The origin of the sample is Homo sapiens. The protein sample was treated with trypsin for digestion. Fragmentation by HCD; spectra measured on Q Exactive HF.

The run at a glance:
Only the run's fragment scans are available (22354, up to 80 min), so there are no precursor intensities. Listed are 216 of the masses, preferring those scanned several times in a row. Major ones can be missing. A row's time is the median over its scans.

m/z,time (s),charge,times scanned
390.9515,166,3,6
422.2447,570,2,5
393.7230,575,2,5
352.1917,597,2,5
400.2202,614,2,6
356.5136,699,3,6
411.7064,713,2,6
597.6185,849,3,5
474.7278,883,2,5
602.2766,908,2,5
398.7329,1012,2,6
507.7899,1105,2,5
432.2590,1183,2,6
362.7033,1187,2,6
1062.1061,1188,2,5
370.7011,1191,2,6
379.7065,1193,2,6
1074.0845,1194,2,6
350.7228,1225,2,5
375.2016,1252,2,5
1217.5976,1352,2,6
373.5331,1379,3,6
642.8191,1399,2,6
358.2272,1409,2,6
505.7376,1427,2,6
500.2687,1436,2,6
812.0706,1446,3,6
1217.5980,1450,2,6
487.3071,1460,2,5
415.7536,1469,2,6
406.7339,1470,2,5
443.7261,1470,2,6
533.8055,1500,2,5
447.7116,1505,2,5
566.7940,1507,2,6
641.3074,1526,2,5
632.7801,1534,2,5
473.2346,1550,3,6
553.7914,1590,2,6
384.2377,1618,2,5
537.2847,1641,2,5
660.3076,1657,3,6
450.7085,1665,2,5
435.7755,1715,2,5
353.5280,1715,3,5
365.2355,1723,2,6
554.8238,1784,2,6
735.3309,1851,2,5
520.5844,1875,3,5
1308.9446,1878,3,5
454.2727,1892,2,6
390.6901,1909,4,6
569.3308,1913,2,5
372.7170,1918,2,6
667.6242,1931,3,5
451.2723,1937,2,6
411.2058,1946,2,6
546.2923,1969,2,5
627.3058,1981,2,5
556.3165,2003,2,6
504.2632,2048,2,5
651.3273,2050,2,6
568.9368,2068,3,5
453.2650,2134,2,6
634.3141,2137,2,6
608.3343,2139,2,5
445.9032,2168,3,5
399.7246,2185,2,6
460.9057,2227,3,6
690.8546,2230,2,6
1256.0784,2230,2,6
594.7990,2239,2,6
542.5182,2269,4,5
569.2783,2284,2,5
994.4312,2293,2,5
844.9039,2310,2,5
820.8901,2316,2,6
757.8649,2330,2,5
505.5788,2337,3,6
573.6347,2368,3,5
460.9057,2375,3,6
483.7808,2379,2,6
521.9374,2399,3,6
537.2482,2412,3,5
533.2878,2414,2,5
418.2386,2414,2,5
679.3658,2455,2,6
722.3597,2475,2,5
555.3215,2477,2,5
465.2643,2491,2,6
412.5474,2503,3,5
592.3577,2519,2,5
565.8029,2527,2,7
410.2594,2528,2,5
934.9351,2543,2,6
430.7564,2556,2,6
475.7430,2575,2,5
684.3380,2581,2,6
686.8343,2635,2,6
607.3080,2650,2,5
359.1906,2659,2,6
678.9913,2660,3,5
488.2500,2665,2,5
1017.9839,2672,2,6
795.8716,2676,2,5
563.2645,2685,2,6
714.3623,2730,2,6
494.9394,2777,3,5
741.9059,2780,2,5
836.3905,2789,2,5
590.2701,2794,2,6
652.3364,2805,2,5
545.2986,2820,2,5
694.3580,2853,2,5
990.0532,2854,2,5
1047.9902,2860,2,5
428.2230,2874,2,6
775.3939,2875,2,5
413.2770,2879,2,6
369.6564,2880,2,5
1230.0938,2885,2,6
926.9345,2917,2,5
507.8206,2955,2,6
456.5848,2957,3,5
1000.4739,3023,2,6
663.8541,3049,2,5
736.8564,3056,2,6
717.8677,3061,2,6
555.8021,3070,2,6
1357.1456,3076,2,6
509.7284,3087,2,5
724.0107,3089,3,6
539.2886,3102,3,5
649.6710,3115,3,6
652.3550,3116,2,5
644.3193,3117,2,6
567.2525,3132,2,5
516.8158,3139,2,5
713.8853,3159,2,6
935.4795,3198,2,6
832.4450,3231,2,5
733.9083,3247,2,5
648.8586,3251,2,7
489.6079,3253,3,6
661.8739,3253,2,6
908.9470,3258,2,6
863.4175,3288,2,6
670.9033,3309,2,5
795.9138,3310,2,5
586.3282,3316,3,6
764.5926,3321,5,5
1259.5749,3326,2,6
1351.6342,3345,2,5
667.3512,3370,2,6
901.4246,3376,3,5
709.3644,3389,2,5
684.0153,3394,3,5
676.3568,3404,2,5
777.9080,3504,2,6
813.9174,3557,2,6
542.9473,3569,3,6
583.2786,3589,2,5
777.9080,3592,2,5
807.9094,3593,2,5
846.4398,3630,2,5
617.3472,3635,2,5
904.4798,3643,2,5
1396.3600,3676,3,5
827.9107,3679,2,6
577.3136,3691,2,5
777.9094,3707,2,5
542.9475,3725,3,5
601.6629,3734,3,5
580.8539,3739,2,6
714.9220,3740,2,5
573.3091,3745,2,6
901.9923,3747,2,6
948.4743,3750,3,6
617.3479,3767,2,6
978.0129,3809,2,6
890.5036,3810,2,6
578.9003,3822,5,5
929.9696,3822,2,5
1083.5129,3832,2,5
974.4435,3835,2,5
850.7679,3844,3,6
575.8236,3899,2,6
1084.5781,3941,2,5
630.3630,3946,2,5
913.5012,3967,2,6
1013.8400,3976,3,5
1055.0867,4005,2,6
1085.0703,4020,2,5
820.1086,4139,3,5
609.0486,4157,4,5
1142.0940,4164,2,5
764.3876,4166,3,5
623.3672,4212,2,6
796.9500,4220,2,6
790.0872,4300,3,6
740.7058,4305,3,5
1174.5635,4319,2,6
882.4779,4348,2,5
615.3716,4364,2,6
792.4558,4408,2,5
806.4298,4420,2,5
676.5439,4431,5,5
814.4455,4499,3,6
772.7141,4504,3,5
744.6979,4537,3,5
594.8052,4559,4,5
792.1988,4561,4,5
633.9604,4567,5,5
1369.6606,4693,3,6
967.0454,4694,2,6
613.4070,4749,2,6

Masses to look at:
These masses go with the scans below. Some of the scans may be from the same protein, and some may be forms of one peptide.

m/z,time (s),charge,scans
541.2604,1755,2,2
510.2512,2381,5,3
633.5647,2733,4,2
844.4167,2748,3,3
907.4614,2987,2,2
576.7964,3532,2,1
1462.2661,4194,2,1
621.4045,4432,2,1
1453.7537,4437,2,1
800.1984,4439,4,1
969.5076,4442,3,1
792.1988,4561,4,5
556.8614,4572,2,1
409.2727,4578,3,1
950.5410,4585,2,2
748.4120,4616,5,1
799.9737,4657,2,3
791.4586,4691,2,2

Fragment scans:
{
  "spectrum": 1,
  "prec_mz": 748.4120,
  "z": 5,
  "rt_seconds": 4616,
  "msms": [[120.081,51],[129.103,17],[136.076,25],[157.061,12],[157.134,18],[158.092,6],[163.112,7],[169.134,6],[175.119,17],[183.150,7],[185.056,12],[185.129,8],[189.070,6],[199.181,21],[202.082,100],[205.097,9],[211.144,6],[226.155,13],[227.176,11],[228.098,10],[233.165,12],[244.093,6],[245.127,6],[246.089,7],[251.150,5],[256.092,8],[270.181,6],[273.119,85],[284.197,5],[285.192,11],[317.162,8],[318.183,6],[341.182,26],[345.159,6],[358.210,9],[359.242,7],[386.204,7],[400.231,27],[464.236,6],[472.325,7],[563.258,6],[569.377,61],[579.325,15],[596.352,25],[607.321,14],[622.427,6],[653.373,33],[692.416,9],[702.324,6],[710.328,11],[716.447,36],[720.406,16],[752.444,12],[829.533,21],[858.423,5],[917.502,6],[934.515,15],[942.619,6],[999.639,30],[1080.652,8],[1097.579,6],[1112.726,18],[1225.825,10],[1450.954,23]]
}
Matched peaks: 120.081 -> immonium F; 157.134 -> internal-AI-CO; 158.092 -> y1-NH3; 175.119 -> y1; 183.150 -> internal-PL-CO; 185.056 -> b2-NH3; 185.129 -> internal-AI; 189.070 -> internal-GM; 199.181 -> internal-LL-CO; 202.082 -> b2; 205.097 -> internal-FG; 211.144 -> internal-PL; 226.155 -> internal-PK; 227.176 -> internal-LL; 245.127 -> a3; 246.089 -> internal-GMG; 256.092 -> b3-NH3; 270.181 -> internal-GVL; 273.119 -> b3; 284.197 -> internal-VLA; 285.192 -> y5(2+); 318.183 -> internal-IFG; 345.159 -> internal-GMGV; 358.210 -> a4; 359.242 -> y3; 386.204 -> b4; 472.325 -> y4; 563.258 -> internal-PAQEH; 569.377 -> y5; 622.427 -> internal-PKLLGL; 710.328 -> internal-PAQEHF; 716.447 -> y6; 829.533 -> y7; 942.619 -> y8; 999.639 -> y9; 1080.652 -> y19(2+); 1112.726 -> y10; 1450.954 -> y13
Top hit: SNAIFGMGVLAEHGGHPAQEHFPKLLGLLFPLLAR
P(correct): 90%
Protein: Importin-4 (IPO4, Q8TEX9)

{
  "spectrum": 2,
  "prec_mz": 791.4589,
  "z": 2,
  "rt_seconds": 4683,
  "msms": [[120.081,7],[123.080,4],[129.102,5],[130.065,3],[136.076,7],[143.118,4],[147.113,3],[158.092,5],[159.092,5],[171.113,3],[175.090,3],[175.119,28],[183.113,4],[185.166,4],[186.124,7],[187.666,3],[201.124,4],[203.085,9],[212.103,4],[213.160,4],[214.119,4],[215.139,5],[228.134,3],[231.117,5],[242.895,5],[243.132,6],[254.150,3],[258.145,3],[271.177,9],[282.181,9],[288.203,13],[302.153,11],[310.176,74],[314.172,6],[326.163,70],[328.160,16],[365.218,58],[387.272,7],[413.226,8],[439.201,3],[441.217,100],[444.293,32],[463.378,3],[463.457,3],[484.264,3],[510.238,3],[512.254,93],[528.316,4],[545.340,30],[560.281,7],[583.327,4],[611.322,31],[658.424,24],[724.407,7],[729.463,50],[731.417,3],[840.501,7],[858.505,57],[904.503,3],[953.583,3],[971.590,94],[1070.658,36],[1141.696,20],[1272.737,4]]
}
Matched peaks: 143.118 -> internal-AV-CO; 158.092 -> y1-NH3; 171.113 -> internal-AV; 175.090 -> internal-MA-CO; 175.119 -> y1; 183.113 -> a2; 185.166 -> internal-VL-CO; 203.085 -> internal-MA; 213.160 -> internal-VL; 215.139 -> internal-LT; 231.117 -> internal-VM; 243.132 -> internal-LE; 258.145 -> internal-TGV; 271.177 -> y2-NH3; 282.181 -> a3; 288.203 -> y2; 302.153 -> internal-VMA; 310.176 -> b3; 314.172 -> internal-LEA; 387.272 -> y3; 441.217 -> b4; 444.293 -> y4; 512.254 -> b5; 528.316 -> y5-NH3; 545.340 -> y5; 583.327 -> a6; 611.322 -> b6; 658.424 -> y6; 724.407 -> b7; 729.463 -> y7; 840.501 -> y8-H2O; 858.505 -> y8; 953.583 -> y9-H2O; 971.590 -> y9; 1070.658 -> y10; 1141.696 -> y11; 1272.737 -> y12
Top hit: [Gln->pyro-Glu]-QVVMAVLEALTGVLR
P(correct): 99%
Protein: Importin-4 (IPO4, Q8TEX9)

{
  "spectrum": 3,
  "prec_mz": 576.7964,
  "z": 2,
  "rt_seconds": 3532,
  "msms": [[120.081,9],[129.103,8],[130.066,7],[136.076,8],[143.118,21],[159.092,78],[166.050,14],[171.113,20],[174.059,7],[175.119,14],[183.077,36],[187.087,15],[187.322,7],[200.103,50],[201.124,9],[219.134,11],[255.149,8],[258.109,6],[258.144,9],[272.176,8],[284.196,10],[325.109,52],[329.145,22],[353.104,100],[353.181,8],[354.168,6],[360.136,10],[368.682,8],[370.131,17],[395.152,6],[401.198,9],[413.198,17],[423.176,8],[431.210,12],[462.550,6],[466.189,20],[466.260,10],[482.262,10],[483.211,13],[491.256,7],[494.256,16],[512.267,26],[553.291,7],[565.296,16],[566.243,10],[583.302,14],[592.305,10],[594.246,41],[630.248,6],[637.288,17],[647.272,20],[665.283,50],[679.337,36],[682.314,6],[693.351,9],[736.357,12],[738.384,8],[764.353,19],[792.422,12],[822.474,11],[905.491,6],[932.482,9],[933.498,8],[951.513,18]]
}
Matched peaks: 183.077 -> b2-NH3; 200.103 -> b2; 201.124 -> y2-H2O; 219.134 -> y2; 258.144 -> y3-H2O; 284.196 -> internal-AVL; 325.109 -> a3; 353.104 -> b3; 395.152 -> internal-QE[Cation:Al]L; 466.189 -> b4; 594.246 -> b5; 637.288 -> a6; 647.272 -> b6-H2O; 665.283 -> b6; 736.357 -> a7; 764.353 -> b7
Top hit: AQELQAVLGLS and an aluminium ion in place of three protons (+23.958 Da), position not fixed by the fragments
P(correct): 90%
Protein: Importin-4 (IPO4, Q8TEX9)

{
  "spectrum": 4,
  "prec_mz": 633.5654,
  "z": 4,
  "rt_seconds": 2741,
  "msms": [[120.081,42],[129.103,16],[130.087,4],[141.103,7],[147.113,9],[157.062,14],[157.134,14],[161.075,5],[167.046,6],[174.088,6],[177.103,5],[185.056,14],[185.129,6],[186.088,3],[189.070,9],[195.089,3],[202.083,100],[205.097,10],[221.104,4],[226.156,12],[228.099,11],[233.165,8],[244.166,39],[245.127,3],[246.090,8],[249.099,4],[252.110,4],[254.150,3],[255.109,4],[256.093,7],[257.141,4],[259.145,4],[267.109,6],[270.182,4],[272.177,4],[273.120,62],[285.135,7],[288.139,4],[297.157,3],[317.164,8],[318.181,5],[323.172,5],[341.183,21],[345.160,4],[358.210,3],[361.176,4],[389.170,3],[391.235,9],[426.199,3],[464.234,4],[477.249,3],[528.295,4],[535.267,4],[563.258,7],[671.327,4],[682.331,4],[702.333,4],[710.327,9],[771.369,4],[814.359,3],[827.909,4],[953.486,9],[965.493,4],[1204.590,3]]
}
Relative to scan 1, this peptide measures about 1206.79 Da lighter. Recurring here: scan 1's b2 and b3. Moved by the same mass, divided by the ion's charge: that scan's y13 to 244.166 (y2 here), y19(2+) to 477.249 (y8(2+) here).
Matched peaks: 120.081 -> immonium F; 129.103 -> y1-H2O; 130.087 -> y1-NH3; 147.113 -> y1; 157.134 -> internal-AI-CO; 161.075 -> internal-GM-CO; 174.088 -> a2; 177.103 -> internal-FG-CO; 185.056 -> b2-NH3; 185.129 -> internal-AI; 186.088 -> internal-NA; 189.070 -> internal-GM; 195.089 -> internal-HG; 202.083 -> b2; 205.097 -> internal-FG; 226.156 -> y2-H2O; 244.166 -> y2; 245.127 -> a3; 246.090 -> internal-GMG; 249.099 -> internal-EH-H2O; 252.110 -> internal-HGG; 255.109 -> b3-H2O; 256.093 -> b3-NH3; 257.141 -> internal-HF-CO; 267.109 -> internal-EH; 270.182 -> internal-GVL; 273.120 -> b3; 285.135 -> internal-HF; 288.139 -> internal-MGV; 297.157 -> internal-PAQ; 318.181 -> internal-IFG; 345.160 -> internal-GMGV; 389.170 -> internal-HGGH; 391.235 -> y3; 426.199 -> internal-PAQE; 477.249 -> y8(2+); 528.295 -> y4; 563.258 -> internal-PAQEH; 671.327 -> y12(2+); 710.327 -> internal-PAQEHF; 771.369 -> y14(2+); 827.909 -> y15(2+); 953.486 -> y8; 1204.590 -> y11
Top hit: SNAIFGMGVLAEHGGHPAQEHFPK
P(correct): 90%
Protein: Importin-4 (IPO4, Q8TEX9)

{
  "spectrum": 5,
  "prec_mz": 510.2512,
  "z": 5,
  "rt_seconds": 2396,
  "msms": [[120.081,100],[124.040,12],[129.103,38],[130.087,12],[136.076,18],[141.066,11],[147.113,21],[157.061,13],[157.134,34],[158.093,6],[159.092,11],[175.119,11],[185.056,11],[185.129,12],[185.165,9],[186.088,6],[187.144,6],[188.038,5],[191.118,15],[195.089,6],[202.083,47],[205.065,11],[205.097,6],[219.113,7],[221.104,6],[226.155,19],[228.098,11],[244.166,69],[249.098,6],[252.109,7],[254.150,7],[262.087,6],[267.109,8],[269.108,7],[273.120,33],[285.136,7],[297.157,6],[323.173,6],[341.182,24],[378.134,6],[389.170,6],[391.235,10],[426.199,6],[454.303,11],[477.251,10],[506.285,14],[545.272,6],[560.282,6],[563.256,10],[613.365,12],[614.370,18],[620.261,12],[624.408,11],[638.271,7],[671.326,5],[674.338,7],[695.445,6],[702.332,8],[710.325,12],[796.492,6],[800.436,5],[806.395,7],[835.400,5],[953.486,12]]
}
Against scan 4, this peptide measures about 15.99 Da heavier. The peaks in common include scan 4's b2, b3, y1, y2, y3, y8, y8(2+) and y12(2+).
Matched peaks: 120.081 -> immonium F; 129.103 -> y1-H2O; 130.087 -> y1-NH3; 147.113 -> y1; 185.056 -> b2-NH3; 202.083 -> b2; 226.155 -> y2-H2O; 244.166 -> y2; 252.109 -> internal-HGG; 262.087 -> internal-GM[Oxidation]G; 273.120 -> b3; 297.157 -> internal-PAQ; 389.170 -> internal-HGGH; 391.235 -> y3; 426.199 -> internal-PAQE; 477.251 -> y8(2+); 563.256 -> internal-PAQEH; 671.326 -> y12(2+); 710.325 -> internal-PAQEHF; 953.486 -> y8
Top hit: SNAIFGM[Oxidation]GVLAEHGGHPAQEHFPK
P(correct): 90%
Protein: Importin-4 (IPO4, Q8TEX9)

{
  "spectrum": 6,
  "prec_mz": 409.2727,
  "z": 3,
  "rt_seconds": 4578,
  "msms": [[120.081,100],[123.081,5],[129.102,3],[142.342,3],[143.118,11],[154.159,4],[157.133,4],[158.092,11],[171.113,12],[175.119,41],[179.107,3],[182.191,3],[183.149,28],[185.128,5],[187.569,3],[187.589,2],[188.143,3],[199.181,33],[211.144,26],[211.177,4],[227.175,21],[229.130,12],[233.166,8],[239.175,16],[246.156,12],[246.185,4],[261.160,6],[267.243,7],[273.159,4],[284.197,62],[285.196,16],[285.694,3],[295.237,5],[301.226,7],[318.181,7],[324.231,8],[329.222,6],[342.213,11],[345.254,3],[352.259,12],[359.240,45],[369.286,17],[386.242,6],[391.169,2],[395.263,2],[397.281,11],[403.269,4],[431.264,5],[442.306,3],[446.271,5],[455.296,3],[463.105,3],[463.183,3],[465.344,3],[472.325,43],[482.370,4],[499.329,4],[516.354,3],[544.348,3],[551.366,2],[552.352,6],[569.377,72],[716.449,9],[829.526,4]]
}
Against scan 1, this peptide measures about 2512.23 Da lighter. Recurring here: scan 1's y1, y3, y4, y5, y5(2+), y6 and y7.
Matched peaks: 120.081 -> immonium F; 143.118 -> internal-LG-CO; 157.133 -> internal-LA-CO; 158.092 -> y1-NH3; 171.113 -> internal-LG; 175.119 -> y1; 183.149 -> internal-PL-CO; 185.128 -> internal-LA; 199.181 -> a2; 211.144 -> internal-PL; 227.175 -> b2; 229.130 -> y2-NH3; 233.166 -> internal-LF-CO; 246.156 -> y2; 261.160 -> internal-LF; 284.197 -> b3; 285.196 -> y5(2+); 342.213 -> y3-NH3; 359.240 -> y3; 369.286 -> a4; 395.263 -> internal-PLLA; 397.281 -> b4; 403.269 -> parent-H2O(3+); 431.264 -> internal-GLLF; 455.296 -> y4-NH3; 472.325 -> y4; 552.352 -> y5-NH3; 569.377 -> y5; 716.449 -> y6; 829.526 -> y7
Top hit: LLGLLFPLLAR
P(correct): 99%
Protein: Importin-4 (IPO4, Q8TEX9)

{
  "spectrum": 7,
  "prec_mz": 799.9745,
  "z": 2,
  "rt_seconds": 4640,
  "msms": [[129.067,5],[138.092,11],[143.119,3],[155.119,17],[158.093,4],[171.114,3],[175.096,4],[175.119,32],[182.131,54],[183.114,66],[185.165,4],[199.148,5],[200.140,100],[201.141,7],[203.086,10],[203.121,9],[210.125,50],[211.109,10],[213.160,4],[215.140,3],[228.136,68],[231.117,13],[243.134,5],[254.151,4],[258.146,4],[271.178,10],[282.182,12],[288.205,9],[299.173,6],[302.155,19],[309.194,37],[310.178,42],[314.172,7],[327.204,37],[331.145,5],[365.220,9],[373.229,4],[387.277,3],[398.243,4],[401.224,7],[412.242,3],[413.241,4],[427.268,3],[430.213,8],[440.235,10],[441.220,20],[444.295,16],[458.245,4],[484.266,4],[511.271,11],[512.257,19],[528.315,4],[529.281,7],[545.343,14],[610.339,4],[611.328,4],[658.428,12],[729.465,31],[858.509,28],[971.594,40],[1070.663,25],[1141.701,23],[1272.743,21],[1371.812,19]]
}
Against scan 2, this peptide measures about 17.03 Da heavier. Shared peaks include scan 2's y5, y6, y7, y8, y9, y10, y11 and y12. Shifted by that mass: that scan's b3 to 327.204, b4 to 458.245, b5 to 529.281.
Matched peaks: 143.119 -> internal-AV-CO; 158.093 -> y1-NH3; 171.114 -> internal-AV; 175.119 -> y1; 185.165 -> internal-VL-CO; 200.140 -> a2; 203.086 -> internal-MA; 203.121 -> internal-VM-CO; 210.125 -> b2-H2O; 211.109 -> b2-NH3; 213.160 -> internal-VL; 215.140 -> internal-LT; 228.136 -> b2; 231.117 -> internal-VM; 243.134 -> internal-LE; 258.146 -> internal-TGV; 271.178 -> y2-NH3; 288.205 -> y2; 302.155 -> internal-VMA; 309.194 -> b3-H2O; 310.178 -> b3-NH3; 314.172 -> internal-LEA; 327.204 -> b3; 387.277 -> y3; 401.224 -> internal-VVMA; 413.241 -> internal-AVLE; 427.268 -> y4-NH3; 440.235 -> b4-H2O; 441.220 -> b4-NH3; 444.295 -> y4; 458.245 -> b4; 511.271 -> b5-H2O; 512.257 -> b5-NH3; 528.315 -> y5-NH3; 529.281 -> b5; 545.343 -> y5; 610.339 -> b6-H2O; 611.328 -> b6-NH3; 658.428 -> y6; 729.465 -> y7; 858.509 -> y8; 971.594 -> y9; 1070.663 -> y10; 1141.701 -> y11; 1272.743 -> y12; 1371.812 -> y13
Top hit: QVVMAVLEALTGVLR
P(correct): 99%
Protein: Importin-4 (IPO4, Q8TEX9)

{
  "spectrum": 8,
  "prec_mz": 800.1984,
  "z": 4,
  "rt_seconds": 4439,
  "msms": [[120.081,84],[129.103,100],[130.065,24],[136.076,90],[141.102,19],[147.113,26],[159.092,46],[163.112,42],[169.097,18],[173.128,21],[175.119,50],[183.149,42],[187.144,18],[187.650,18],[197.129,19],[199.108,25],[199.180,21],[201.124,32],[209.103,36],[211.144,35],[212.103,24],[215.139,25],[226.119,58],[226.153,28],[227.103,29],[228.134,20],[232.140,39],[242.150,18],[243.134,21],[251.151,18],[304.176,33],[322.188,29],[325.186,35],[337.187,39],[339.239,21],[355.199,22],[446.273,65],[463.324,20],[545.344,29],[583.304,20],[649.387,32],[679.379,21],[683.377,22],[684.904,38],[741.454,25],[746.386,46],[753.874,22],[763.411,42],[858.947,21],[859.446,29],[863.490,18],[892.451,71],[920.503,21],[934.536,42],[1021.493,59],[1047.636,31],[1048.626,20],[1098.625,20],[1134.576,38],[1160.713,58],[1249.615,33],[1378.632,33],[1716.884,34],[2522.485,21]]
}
Matched peaks: 159.092 -> immonium W; 169.097 -> b3-H2O(2+); 173.128 -> internal-VT-CO; 175.119 -> y1; 183.149 -> internal-LP-CO; 187.144 -> internal-TI-CO; 197.129 -> internal-TI-H2O; 199.108 -> internal-PE-CO; 201.124 -> internal-VT; 209.103 -> internal-HA; 211.144 -> internal-LP; 215.139 -> internal-TI; 226.119 -> internal-PQ; 226.153 -> b2; 227.103 -> internal-PE; 228.134 -> internal-QV; 232.140 -> y2; 243.134 -> internal-LE; 251.151 -> internal-LH; 322.188 -> internal-LHA; 325.186 -> internal-PQV; 337.187 -> b3-H2O; 339.239 -> internal-PLK; 355.199 -> b3; 446.273 -> y4; 545.344 -> y5; 649.387 -> b12(2+); 679.379 -> b6; 684.904 -> b13(2+); 741.454 -> b14(2+); 746.386 -> y6-NH3; 753.874 -> y12(2+); 763.411 -> y6; 858.947 -> y14(2+); 859.446 -> y14(2+) isotope; 863.490 -> b8; 892.451 -> y7; 934.536 -> b9; 1021.493 -> y8; 1047.636 -> b10; 1134.576 -> y9; 1160.713 -> b11; 1249.615 -> y10; 1378.632 -> y11; 1716.884 -> y14
Top hit: KPEPQVLAALLHALPLKEDLEEW[Dioxidation]VTIGR
P(correct): 90%
Protein: Importin-4 (IPO4, Q8TEX9)

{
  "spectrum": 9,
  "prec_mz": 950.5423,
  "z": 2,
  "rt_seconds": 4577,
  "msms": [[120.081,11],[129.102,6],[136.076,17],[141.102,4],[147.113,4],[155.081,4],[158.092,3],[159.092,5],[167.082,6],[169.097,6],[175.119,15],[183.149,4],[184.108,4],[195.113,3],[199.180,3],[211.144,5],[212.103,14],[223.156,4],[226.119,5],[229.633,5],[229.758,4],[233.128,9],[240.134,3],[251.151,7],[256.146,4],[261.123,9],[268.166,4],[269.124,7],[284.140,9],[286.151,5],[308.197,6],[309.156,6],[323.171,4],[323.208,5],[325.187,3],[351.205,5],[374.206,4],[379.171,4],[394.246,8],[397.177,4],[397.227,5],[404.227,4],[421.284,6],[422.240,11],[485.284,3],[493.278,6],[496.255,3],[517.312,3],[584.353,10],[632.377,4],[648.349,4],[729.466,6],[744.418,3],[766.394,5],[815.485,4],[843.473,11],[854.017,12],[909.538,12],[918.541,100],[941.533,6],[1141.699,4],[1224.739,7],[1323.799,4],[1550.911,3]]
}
Against scan 7, the neutral mass is about 301.14 Da heavier. Recurring here: that scan's y1, y7 and y11.
Matched peaks: 158.092 -> y1-NH3; 175.119 -> y1; 269.124 -> b2-NH3; 286.151 -> b2; 397.177 -> b3-NH3; 496.255 -> b4-NH3; 729.466 -> y7; 918.541 -> parent-CH4SO(2+); 941.533 -> parent-H2O(2+); 1141.699 -> y11; 1224.739 -> y12-CH4SO; 1323.799 -> y13-CH4SO
Top hit: ERQVVM[Oxidation]AVLEALTGVLR
P(correct): 90%
Protein: Importin-4 (IPO4, Q8TEX9)

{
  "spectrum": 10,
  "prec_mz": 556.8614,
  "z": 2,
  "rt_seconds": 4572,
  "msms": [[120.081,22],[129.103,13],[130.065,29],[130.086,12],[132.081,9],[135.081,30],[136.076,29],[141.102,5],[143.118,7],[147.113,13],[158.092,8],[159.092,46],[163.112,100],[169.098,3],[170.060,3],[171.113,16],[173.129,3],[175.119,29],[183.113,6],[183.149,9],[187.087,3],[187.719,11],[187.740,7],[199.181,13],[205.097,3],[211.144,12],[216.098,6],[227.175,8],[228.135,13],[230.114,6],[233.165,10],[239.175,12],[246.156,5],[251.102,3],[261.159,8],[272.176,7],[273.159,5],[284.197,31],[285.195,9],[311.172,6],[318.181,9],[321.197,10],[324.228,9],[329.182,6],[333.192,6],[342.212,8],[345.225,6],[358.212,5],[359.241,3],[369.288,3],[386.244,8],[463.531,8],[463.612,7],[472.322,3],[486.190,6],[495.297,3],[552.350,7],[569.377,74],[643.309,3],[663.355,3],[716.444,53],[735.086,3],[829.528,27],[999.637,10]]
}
Compared with scan 6, the neutral mass is about 113.09 Da lighter. Shared peaks include that scan's y1, y2, y3, y4, y5, y5(2+), y6 and y7. Shifted by that mass: that scan's b3 to 171.113 (b2 here), b4 to 284.197 (b3 here).
Matched peaks: 120.081 -> immonium F; 143.118 -> a2; 158.092 -> y1-NH3; 171.113 -> b2; 175.119 -> y1; 246.156 -> y2; 284.197 -> b3; 285.195 -> y5(2+); 324.228 -> internal-PLL; 342.212 -> y3-NH3; 358.212 -> internal-LFP; 359.241 -> y3; 472.322 -> y4; 552.350 -> y5-NH3; 569.377 -> y5; 716.444 -> y6; 829.528 -> y7; 999.637 -> y9
Top hit: LGLLFPLLAR
P(correct): 90%
Protein: Importin-4 (IPO4, Q8TEX9)

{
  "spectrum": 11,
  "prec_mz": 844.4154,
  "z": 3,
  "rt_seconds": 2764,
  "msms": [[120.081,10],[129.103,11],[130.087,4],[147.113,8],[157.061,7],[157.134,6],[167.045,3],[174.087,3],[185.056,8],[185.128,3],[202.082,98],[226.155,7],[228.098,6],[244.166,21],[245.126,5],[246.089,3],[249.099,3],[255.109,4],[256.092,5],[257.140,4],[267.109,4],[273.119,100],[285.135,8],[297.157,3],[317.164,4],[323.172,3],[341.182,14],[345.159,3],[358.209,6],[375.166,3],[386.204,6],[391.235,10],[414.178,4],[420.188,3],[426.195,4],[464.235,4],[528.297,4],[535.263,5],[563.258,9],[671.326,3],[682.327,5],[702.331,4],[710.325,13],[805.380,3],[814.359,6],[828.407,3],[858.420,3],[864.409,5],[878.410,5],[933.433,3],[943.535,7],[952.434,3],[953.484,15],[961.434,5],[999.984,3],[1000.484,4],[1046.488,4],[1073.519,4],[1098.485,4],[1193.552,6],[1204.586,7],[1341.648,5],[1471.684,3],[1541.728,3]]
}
Same neutral mass as scan 4, in a different charge state and at about the same time. The peaks in common include that scan's b3, y1, y2, y3, y4, y8, y11 and y12(2+).
Matched peaks: 120.081 -> immonium F; 129.103 -> y1-H2O; 130.087 -> y1-NH3; 147.113 -> y1; 157.134 -> internal-AI-CO; 174.087 -> a2; 185.056 -> b2-NH3; 185.128 -> internal-AI; 202.082 -> b2; 226.155 -> y2-H2O; 244.166 -> y2; 245.126 -> a3; 246.089 -> internal-GMG; 249.099 -> internal-EH-H2O; 255.109 -> b3-H2O; 256.092 -> b3-NH3; 257.140 -> internal-HF-CO; 267.109 -> internal-EH; 273.119 -> b3; 285.135 -> internal-HF; 297.157 -> internal-PAQ; 345.159 -> internal-GMGV; 358.209 -> a4; 386.204 -> b4; 391.235 -> y3; 414.178 -> internal-EHF; 528.297 -> y4; 563.258 -> internal-PAQEH; 671.326 -> y12(2+); 710.325 -> internal-PAQEHF; 953.484 -> y8; 999.984 -> y19(2+); 1000.484 -> y19(2+) isotope; 1073.519 -> y20(2+); 1204.586 -> y11; 1341.648 -> y12; 1541.728 -> y14
Top hit: SNAIFGMGVLAEHGGHPAQEHFPK
P(correct): 99%
Protein: Importin-4 (IPO4, Q8TEX9)

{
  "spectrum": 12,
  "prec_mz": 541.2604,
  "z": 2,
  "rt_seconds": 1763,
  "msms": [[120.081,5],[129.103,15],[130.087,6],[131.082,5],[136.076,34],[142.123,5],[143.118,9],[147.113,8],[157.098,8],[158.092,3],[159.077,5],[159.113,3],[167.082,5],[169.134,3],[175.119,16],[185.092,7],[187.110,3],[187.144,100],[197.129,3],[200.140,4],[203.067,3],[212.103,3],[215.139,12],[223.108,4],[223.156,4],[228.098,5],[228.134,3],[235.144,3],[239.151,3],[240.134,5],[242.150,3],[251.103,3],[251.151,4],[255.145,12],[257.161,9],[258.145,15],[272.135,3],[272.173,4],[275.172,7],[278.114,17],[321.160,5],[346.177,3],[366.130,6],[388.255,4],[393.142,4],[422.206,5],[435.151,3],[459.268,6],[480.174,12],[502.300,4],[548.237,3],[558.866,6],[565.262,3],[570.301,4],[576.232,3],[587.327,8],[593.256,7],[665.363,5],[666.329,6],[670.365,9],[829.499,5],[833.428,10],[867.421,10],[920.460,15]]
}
Matched peaks: 136.076 -> immonium Y; 157.098 -> a2; 158.092 -> y1-NH3; 167.082 -> b2-H2O; 175.119 -> y1; 185.092 -> b2; 272.135 -> y2-NH3; 459.268 -> y4; 570.301 -> y5-NH3; 587.327 -> y5; 670.365 -> y6-CH4SO; 833.428 -> y7-CH4SO; 920.460 -> y8-CH4SO
Top hit: PSYM[Oxidation]QAVNR
P(correct): 80%
Protein: Importin-4 (IPO4, Q8TEX9), if the peptide is right

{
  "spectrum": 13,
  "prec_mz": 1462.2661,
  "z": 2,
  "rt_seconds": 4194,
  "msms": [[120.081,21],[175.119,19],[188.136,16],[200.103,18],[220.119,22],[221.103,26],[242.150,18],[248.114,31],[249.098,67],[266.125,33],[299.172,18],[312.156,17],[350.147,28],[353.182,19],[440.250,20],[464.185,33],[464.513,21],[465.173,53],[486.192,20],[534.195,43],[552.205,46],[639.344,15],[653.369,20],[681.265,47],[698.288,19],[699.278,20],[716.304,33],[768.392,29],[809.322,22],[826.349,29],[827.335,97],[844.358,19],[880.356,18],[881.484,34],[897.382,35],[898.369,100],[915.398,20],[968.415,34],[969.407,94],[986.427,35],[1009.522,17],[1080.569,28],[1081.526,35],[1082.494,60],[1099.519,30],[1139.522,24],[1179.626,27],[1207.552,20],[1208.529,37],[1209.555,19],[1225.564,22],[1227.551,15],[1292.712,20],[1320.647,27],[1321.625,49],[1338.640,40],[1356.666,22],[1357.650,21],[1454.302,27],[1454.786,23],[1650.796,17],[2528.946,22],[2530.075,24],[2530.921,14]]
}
Matched peaks: 120.081 -> immonium F; 200.103 -> internal-QA; 242.150 -> internal-LQ; 248.114 -> b2-H2O; 249.098 -> b2-NH3; 266.125 -> b2; 299.172 -> internal-QAV; 312.156 -> internal-PVD; 350.147 -> b3-NH3; 440.250 -> internal-PVDK; 464.185 -> b4-H2O; 465.173 -> b4-NH3; 552.205 -> b5-NH3; 639.344 -> internal-PVDKAQ; 698.288 -> b6-H2O; 699.278 -> b6-NH3; 716.304 -> b6; 826.349 -> b7-H2O; 827.335 -> b7-NH3; 844.358 -> b7; 897.382 -> b8-H2O; 898.369 -> b8-NH3; 915.398 -> b8; 968.415 -> b9-H2O; 969.407 -> b9-NH3; 986.427 -> b9; 1082.494 -> b10-NH3; 1099.519 -> b10; 1139.522 -> b11-NH3; 1225.564 -> b12-H2O; 1338.640 -> b13-H2O; 1356.666 -> b13; 1650.796 -> b16-NH3
Top hit: QHTDSFQAALGSLPVDKAQELQAVLGLS
P(correct): 90%
Protein: Importin-4 (IPO4, Q8TEX9)

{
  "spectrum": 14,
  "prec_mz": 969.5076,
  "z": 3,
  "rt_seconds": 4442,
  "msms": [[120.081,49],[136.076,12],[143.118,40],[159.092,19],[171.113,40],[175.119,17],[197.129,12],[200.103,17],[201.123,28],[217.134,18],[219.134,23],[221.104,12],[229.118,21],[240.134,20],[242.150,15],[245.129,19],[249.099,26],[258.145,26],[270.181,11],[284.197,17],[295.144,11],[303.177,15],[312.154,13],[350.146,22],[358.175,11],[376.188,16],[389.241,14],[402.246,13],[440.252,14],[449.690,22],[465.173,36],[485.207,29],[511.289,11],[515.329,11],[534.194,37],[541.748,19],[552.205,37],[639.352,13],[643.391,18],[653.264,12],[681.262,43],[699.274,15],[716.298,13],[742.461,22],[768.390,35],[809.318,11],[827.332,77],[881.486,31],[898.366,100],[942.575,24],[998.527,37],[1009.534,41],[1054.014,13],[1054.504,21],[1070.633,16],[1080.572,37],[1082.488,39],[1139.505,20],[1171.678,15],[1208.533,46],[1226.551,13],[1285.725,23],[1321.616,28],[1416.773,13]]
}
Against scan 13, the neutral mass is about 17.02 Da lighter. Shifted by that mass: scan 13's b6 to 699.274, b7 to 827.332, b8 to 898.366, b10 to 1082.488.
Matched peaks: 120.081 -> immonium F; 143.118 -> internal-LG-CO; 171.113 -> internal-LG; 197.129 -> internal-PV; 200.103 -> internal-QA; 201.123 -> y2-H2O; 219.134 -> y2; 221.104 -> a2; 242.150 -> internal-LQ; 249.099 -> b2; 258.145 -> y3-H2O; 270.181 -> internal-VLG; 284.197 -> internal-AVL; 312.154 -> internal-PVD; 350.146 -> b3; 389.241 -> y4; 440.252 -> internal-PVDK; 449.690 -> b8(2+); 465.173 -> b4; 485.207 -> b9(2+); 511.289 -> internal-PVDKA; 534.194 -> b5-H2O; 541.748 -> b10(2+); 552.205 -> b5; 681.262 -> b6-H2O; 699.274 -> b6; 809.318 -> b7-H2O; 827.332 -> b7; 898.366 -> b8; 1054.014 -> b20(2+); 1082.488 -> b10; 1139.505 -> b11; 1208.533 -> b12-H2O; 1226.551 -> b12; 1321.616 -> b13-H2O
Top hit: [Gln->pyro-Glu]-QHTDSFQAALGSLPVDKAQELQAVLGLS
P(correct): 99%
Protein: Importin-4 (IPO4, Q8TEX9)
Likely co-fragmented peptide: EVFFMNTQSIVQLVQR (2+), giving 175.119 -> y1; 229.118 -> b2; 303.177 -> y2; 376.188 -> b3; 402.246 -> y3; 515.329 -> y4; 643.391 -> y5; 742.461 -> y6; 942.575 -> y8; 1070.633 -> y9; 1171.678 -> y10; 1285.725 -> y11; 1416.773 -> y12

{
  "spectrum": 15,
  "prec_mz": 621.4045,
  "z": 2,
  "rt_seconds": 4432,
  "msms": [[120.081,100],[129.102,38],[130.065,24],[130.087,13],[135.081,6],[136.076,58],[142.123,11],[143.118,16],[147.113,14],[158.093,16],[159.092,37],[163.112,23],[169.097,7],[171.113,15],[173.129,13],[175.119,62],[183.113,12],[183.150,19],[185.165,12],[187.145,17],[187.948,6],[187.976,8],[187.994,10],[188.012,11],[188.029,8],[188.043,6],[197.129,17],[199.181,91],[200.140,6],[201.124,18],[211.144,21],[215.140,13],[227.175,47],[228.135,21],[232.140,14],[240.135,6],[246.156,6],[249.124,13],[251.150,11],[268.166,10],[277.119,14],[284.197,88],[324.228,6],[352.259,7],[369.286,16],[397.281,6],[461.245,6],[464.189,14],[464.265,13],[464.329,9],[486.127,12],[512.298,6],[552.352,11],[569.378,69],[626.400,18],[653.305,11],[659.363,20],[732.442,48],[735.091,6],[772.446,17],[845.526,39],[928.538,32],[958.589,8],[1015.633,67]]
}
Matched peaks: -
Top hit: unknown

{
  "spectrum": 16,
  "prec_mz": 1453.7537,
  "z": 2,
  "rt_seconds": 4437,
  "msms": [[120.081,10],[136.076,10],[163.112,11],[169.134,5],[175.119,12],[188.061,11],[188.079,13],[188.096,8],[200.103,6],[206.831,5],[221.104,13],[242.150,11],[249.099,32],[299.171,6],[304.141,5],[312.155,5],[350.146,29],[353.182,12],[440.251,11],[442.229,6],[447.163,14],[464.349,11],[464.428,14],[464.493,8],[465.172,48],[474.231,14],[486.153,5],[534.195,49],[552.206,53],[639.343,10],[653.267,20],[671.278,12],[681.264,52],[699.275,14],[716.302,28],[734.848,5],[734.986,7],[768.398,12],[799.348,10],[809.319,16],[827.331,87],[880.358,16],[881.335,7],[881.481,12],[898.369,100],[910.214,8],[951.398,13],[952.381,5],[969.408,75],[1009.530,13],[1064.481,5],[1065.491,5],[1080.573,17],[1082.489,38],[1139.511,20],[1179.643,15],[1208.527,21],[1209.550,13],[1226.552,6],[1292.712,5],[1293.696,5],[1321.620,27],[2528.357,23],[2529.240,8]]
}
The same neutral mass as scan 14, in a different charge state and at about the same time. Recurring here: that scan's b4, b5, b6, b7, b8, b10, b11 and b12.
Matched peaks: 120.081 -> immonium F; 200.103 -> internal-QA; 221.104 -> a2; 242.150 -> internal-LQ; 249.099 -> b2; 299.171 -> internal-QAV; 312.155 -> internal-PVD; 350.146 -> b3; 440.251 -> internal-PVDK; 442.229 -> internal-AQEL; 447.163 -> b4-H2O; 465.172 -> b4; 534.195 -> b5-H2O; 552.206 -> b5; 639.343 -> internal-PVDKAQ; 671.278 -> a6; 681.264 -> b6-H2O; 699.275 -> b6; 809.319 -> b7-H2O; 827.331 -> b7; 880.358 -> b8-H2O; 881.335 -> b8-NH3; 898.369 -> b8; 951.398 -> b9-H2O; 952.381 -> b9-NH3; 969.408 -> b9; 1064.481 -> b10-H2O; 1065.491 -> b10-H2O isotope; 1082.489 -> b10; 1139.511 -> b11; 1208.527 -> b12-H2O; 1226.552 -> b12; 1321.620 -> b13-H2O
Top hit: [Gln->pyro-Glu]-QHTDSFQAALGSLPVDKAQELQAVLGLS
P(correct): 90%
Protein: Importin-4 (IPO4, Q8TEX9)

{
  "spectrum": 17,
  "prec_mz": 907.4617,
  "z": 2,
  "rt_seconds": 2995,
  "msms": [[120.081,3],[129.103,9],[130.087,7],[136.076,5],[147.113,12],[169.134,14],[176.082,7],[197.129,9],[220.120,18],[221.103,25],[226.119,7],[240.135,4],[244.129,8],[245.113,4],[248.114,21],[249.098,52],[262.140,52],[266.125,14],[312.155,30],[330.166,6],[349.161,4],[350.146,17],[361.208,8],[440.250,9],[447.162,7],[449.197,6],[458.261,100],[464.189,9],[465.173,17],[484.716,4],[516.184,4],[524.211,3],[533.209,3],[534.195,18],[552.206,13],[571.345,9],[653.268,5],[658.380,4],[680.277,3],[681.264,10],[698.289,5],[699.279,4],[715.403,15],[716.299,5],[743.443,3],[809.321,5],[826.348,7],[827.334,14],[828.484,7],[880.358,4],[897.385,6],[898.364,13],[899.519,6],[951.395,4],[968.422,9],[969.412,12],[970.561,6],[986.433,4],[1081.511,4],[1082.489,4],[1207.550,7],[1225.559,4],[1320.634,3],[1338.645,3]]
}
Against scan 13, the neutral mass is about 1109.61 Da lighter. The peaks in common include scan 13's b2, b6 and b9.
Matched peaks: 120.081 -> immonium F; 129.103 -> y1-H2O; 130.087 -> y1-NH3; 147.113 -> y1; 169.134 -> internal-PV-CO; 197.129 -> internal-PV; 244.129 -> y2-H2O; 245.113 -> y2-NH3; 248.114 -> b2-H2O; 249.098 -> b2-NH3; 262.140 -> y2; 266.125 -> b2; 312.155 -> internal-PVD; 349.161 -> b3-H2O; 350.146 -> b3-NH3; 361.208 -> y3; 440.250 -> y4-H2O; 449.197 -> b8-H2O(2+); 458.261 -> y4; 464.189 -> b4-H2O; 465.173 -> b4-NH3; 484.716 -> b9-H2O(2+); 552.206 -> b5-NH3; 571.345 -> y5; 658.380 -> y6; 698.289 -> b6-H2O; 699.279 -> b6-NH3; 715.403 -> y7; 716.299 -> b6; 826.348 -> b7-H2O; 827.334 -> b7-NH3; 828.484 -> y8; 897.385 -> b8-H2O; 898.364 -> b8-NH3; 899.519 -> y9; 968.422 -> b9-H2O; 969.412 -> b9-NH3; 970.561 -> y10; 986.433 -> b9; 1081.511 -> b10-H2O; 1082.489 -> b10-NH3; 1225.559 -> b12-H2O; 1338.645 -> b13-H2O
Top hit: QHTDSFQAALGSLPVDK
P(correct): 99%
Protein: Importin-4 (IPO4, Q8TEX9)

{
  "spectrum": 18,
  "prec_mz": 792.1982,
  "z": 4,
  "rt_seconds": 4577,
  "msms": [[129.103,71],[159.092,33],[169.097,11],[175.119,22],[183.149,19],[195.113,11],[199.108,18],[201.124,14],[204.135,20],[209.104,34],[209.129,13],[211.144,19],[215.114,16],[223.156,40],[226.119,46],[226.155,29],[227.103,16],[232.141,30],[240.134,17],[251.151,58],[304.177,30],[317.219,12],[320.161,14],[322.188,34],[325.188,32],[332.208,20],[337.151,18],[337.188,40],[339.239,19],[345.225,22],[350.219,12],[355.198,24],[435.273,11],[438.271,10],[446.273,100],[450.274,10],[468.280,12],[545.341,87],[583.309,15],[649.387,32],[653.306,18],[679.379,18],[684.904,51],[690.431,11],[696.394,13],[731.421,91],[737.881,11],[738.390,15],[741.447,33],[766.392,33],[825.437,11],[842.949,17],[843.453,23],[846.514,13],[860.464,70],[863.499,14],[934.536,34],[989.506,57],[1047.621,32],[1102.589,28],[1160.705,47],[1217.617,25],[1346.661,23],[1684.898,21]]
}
Compared with scan 8, this peptide measures about 32.00 Da lighter. The peaks in common include that scan's b11, b12(2+), b13(2+), b14(2+), y1, y2, y4 and y5. Shifted by that mass: that scan's y6 to 731.421, y7 to 860.464, y8 to 989.506, y9 to 1102.589, y10 to 1217.617.
Matched peaks: 159.092 -> immonium W; 169.097 -> b3-H2O(2+); 175.119 -> y1; 183.149 -> internal-LP-CO; 199.108 -> internal-PE-CO; 201.124 -> internal-VT; 209.104 -> internal-HA; 209.129 -> b2-NH3; 211.144 -> internal-LP; 215.114 -> y2-NH3; 223.156 -> internal-LH-CO; 226.119 -> internal-PQ; 226.155 -> b2; 227.103 -> internal-PE; 232.141 -> y2; 251.151 -> internal-LH; 322.188 -> internal-LHA; 325.188 -> internal-PQV; 337.188 -> b3-H2O; 339.239 -> internal-PLK; 345.225 -> y3; 355.198 -> b3; 435.273 -> internal-ALLH; 438.271 -> internal-PQVL; 446.273 -> y4; 468.280 -> internal-PLKE; 545.341 -> y5; 583.309 -> internal-PLKED; 649.387 -> b12(2+); 679.379 -> b6; 684.904 -> b13(2+); 696.394 -> internal-PLKEDL; 731.421 -> y6; 737.881 -> y12(2+); 738.390 -> y12(2+) isotope; 741.447 -> b14(2+); 842.949 -> y14(2+); 843.453 -> y14(2+) isotope; 846.514 -> b16(2+); 860.464 -> y7; 863.499 -> b8; 934.536 -> b9; 989.506 -> y8; 1047.621 -> b10; 1102.589 -> y9; 1160.705 -> b11; 1217.617 -> y10; 1346.661 -> y11; 1684.898 -> y14
Top hit: KPEPQVLAALLHALPLKEDLEEWVTIGR
P(correct): 99%
Protein: Importin-4 (IPO4, Q8TEX9)

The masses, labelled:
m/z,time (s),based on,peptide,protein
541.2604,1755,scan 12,PSYM[Oxidation]QAVNR (uncertain),"IPO4, if the peptide is right"
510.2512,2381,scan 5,SNAIFGM[Oxidation]GVLAEHGGHPAQEHFPK,IPO4
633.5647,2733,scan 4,SNAIFGMGVLAEHGGHPAQEHFPK,IPO4
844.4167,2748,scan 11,SNAIFGMGVLAEHGGHPAQEHFPK,IPO4
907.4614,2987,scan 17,QHTDSFQAALGSLPVDK,IPO4
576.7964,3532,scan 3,"AQELQAVLGLS, carrying an aluminium ion in place of three protons (+23.958 Da) at an undetermined site",IPO4
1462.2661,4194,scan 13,QHTDSFQAALGSLPVDKAQELQAVLGLS,IPO4
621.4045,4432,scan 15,unknown,-
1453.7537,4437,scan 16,[Gln->pyro-Glu]-QHTDSFQAALGSLPVDKAQELQAVLGLS,IPO4
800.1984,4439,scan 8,KPEPQVLAALLHALPLKEDLEEW[Dioxidation]VTIGR,IPO4
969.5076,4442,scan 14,[Gln->pyro-Glu]-QHTDSFQAALGSLPVDKAQELQAVLGLS,IPO4
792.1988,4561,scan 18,KPEPQVLAALLHALPLKEDLEEWVTIGR,IPO4
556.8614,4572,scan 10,LGLLFPLLAR,IPO4
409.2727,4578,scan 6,LLGLLFPLLAR,IPO4
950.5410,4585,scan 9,ERQVVM[Oxidation]AVLEALTGVLR,IPO4
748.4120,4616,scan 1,SNAIFGMGVLAEHGGHPAQEHFPKLLGLLFPLLAR,IPO4
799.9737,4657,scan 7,QVVMAVLEALTGVLR,IPO4
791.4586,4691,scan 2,[Gln->pyro-Glu]-QVVMAVLEALTGVLR,IPO4

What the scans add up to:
- Scans 1, 2, 3, 4, 5, 6, 7, 8, 9, 10, 11, 13, 14, 16, 17 and 18: 10 peptides of Importin-4 (IPO4, Q8TEX9). These scans cover residues 764-780, 917-951, 976-1003 and 1054-1081 of its 1081 residues. Scan 12 may belong here too.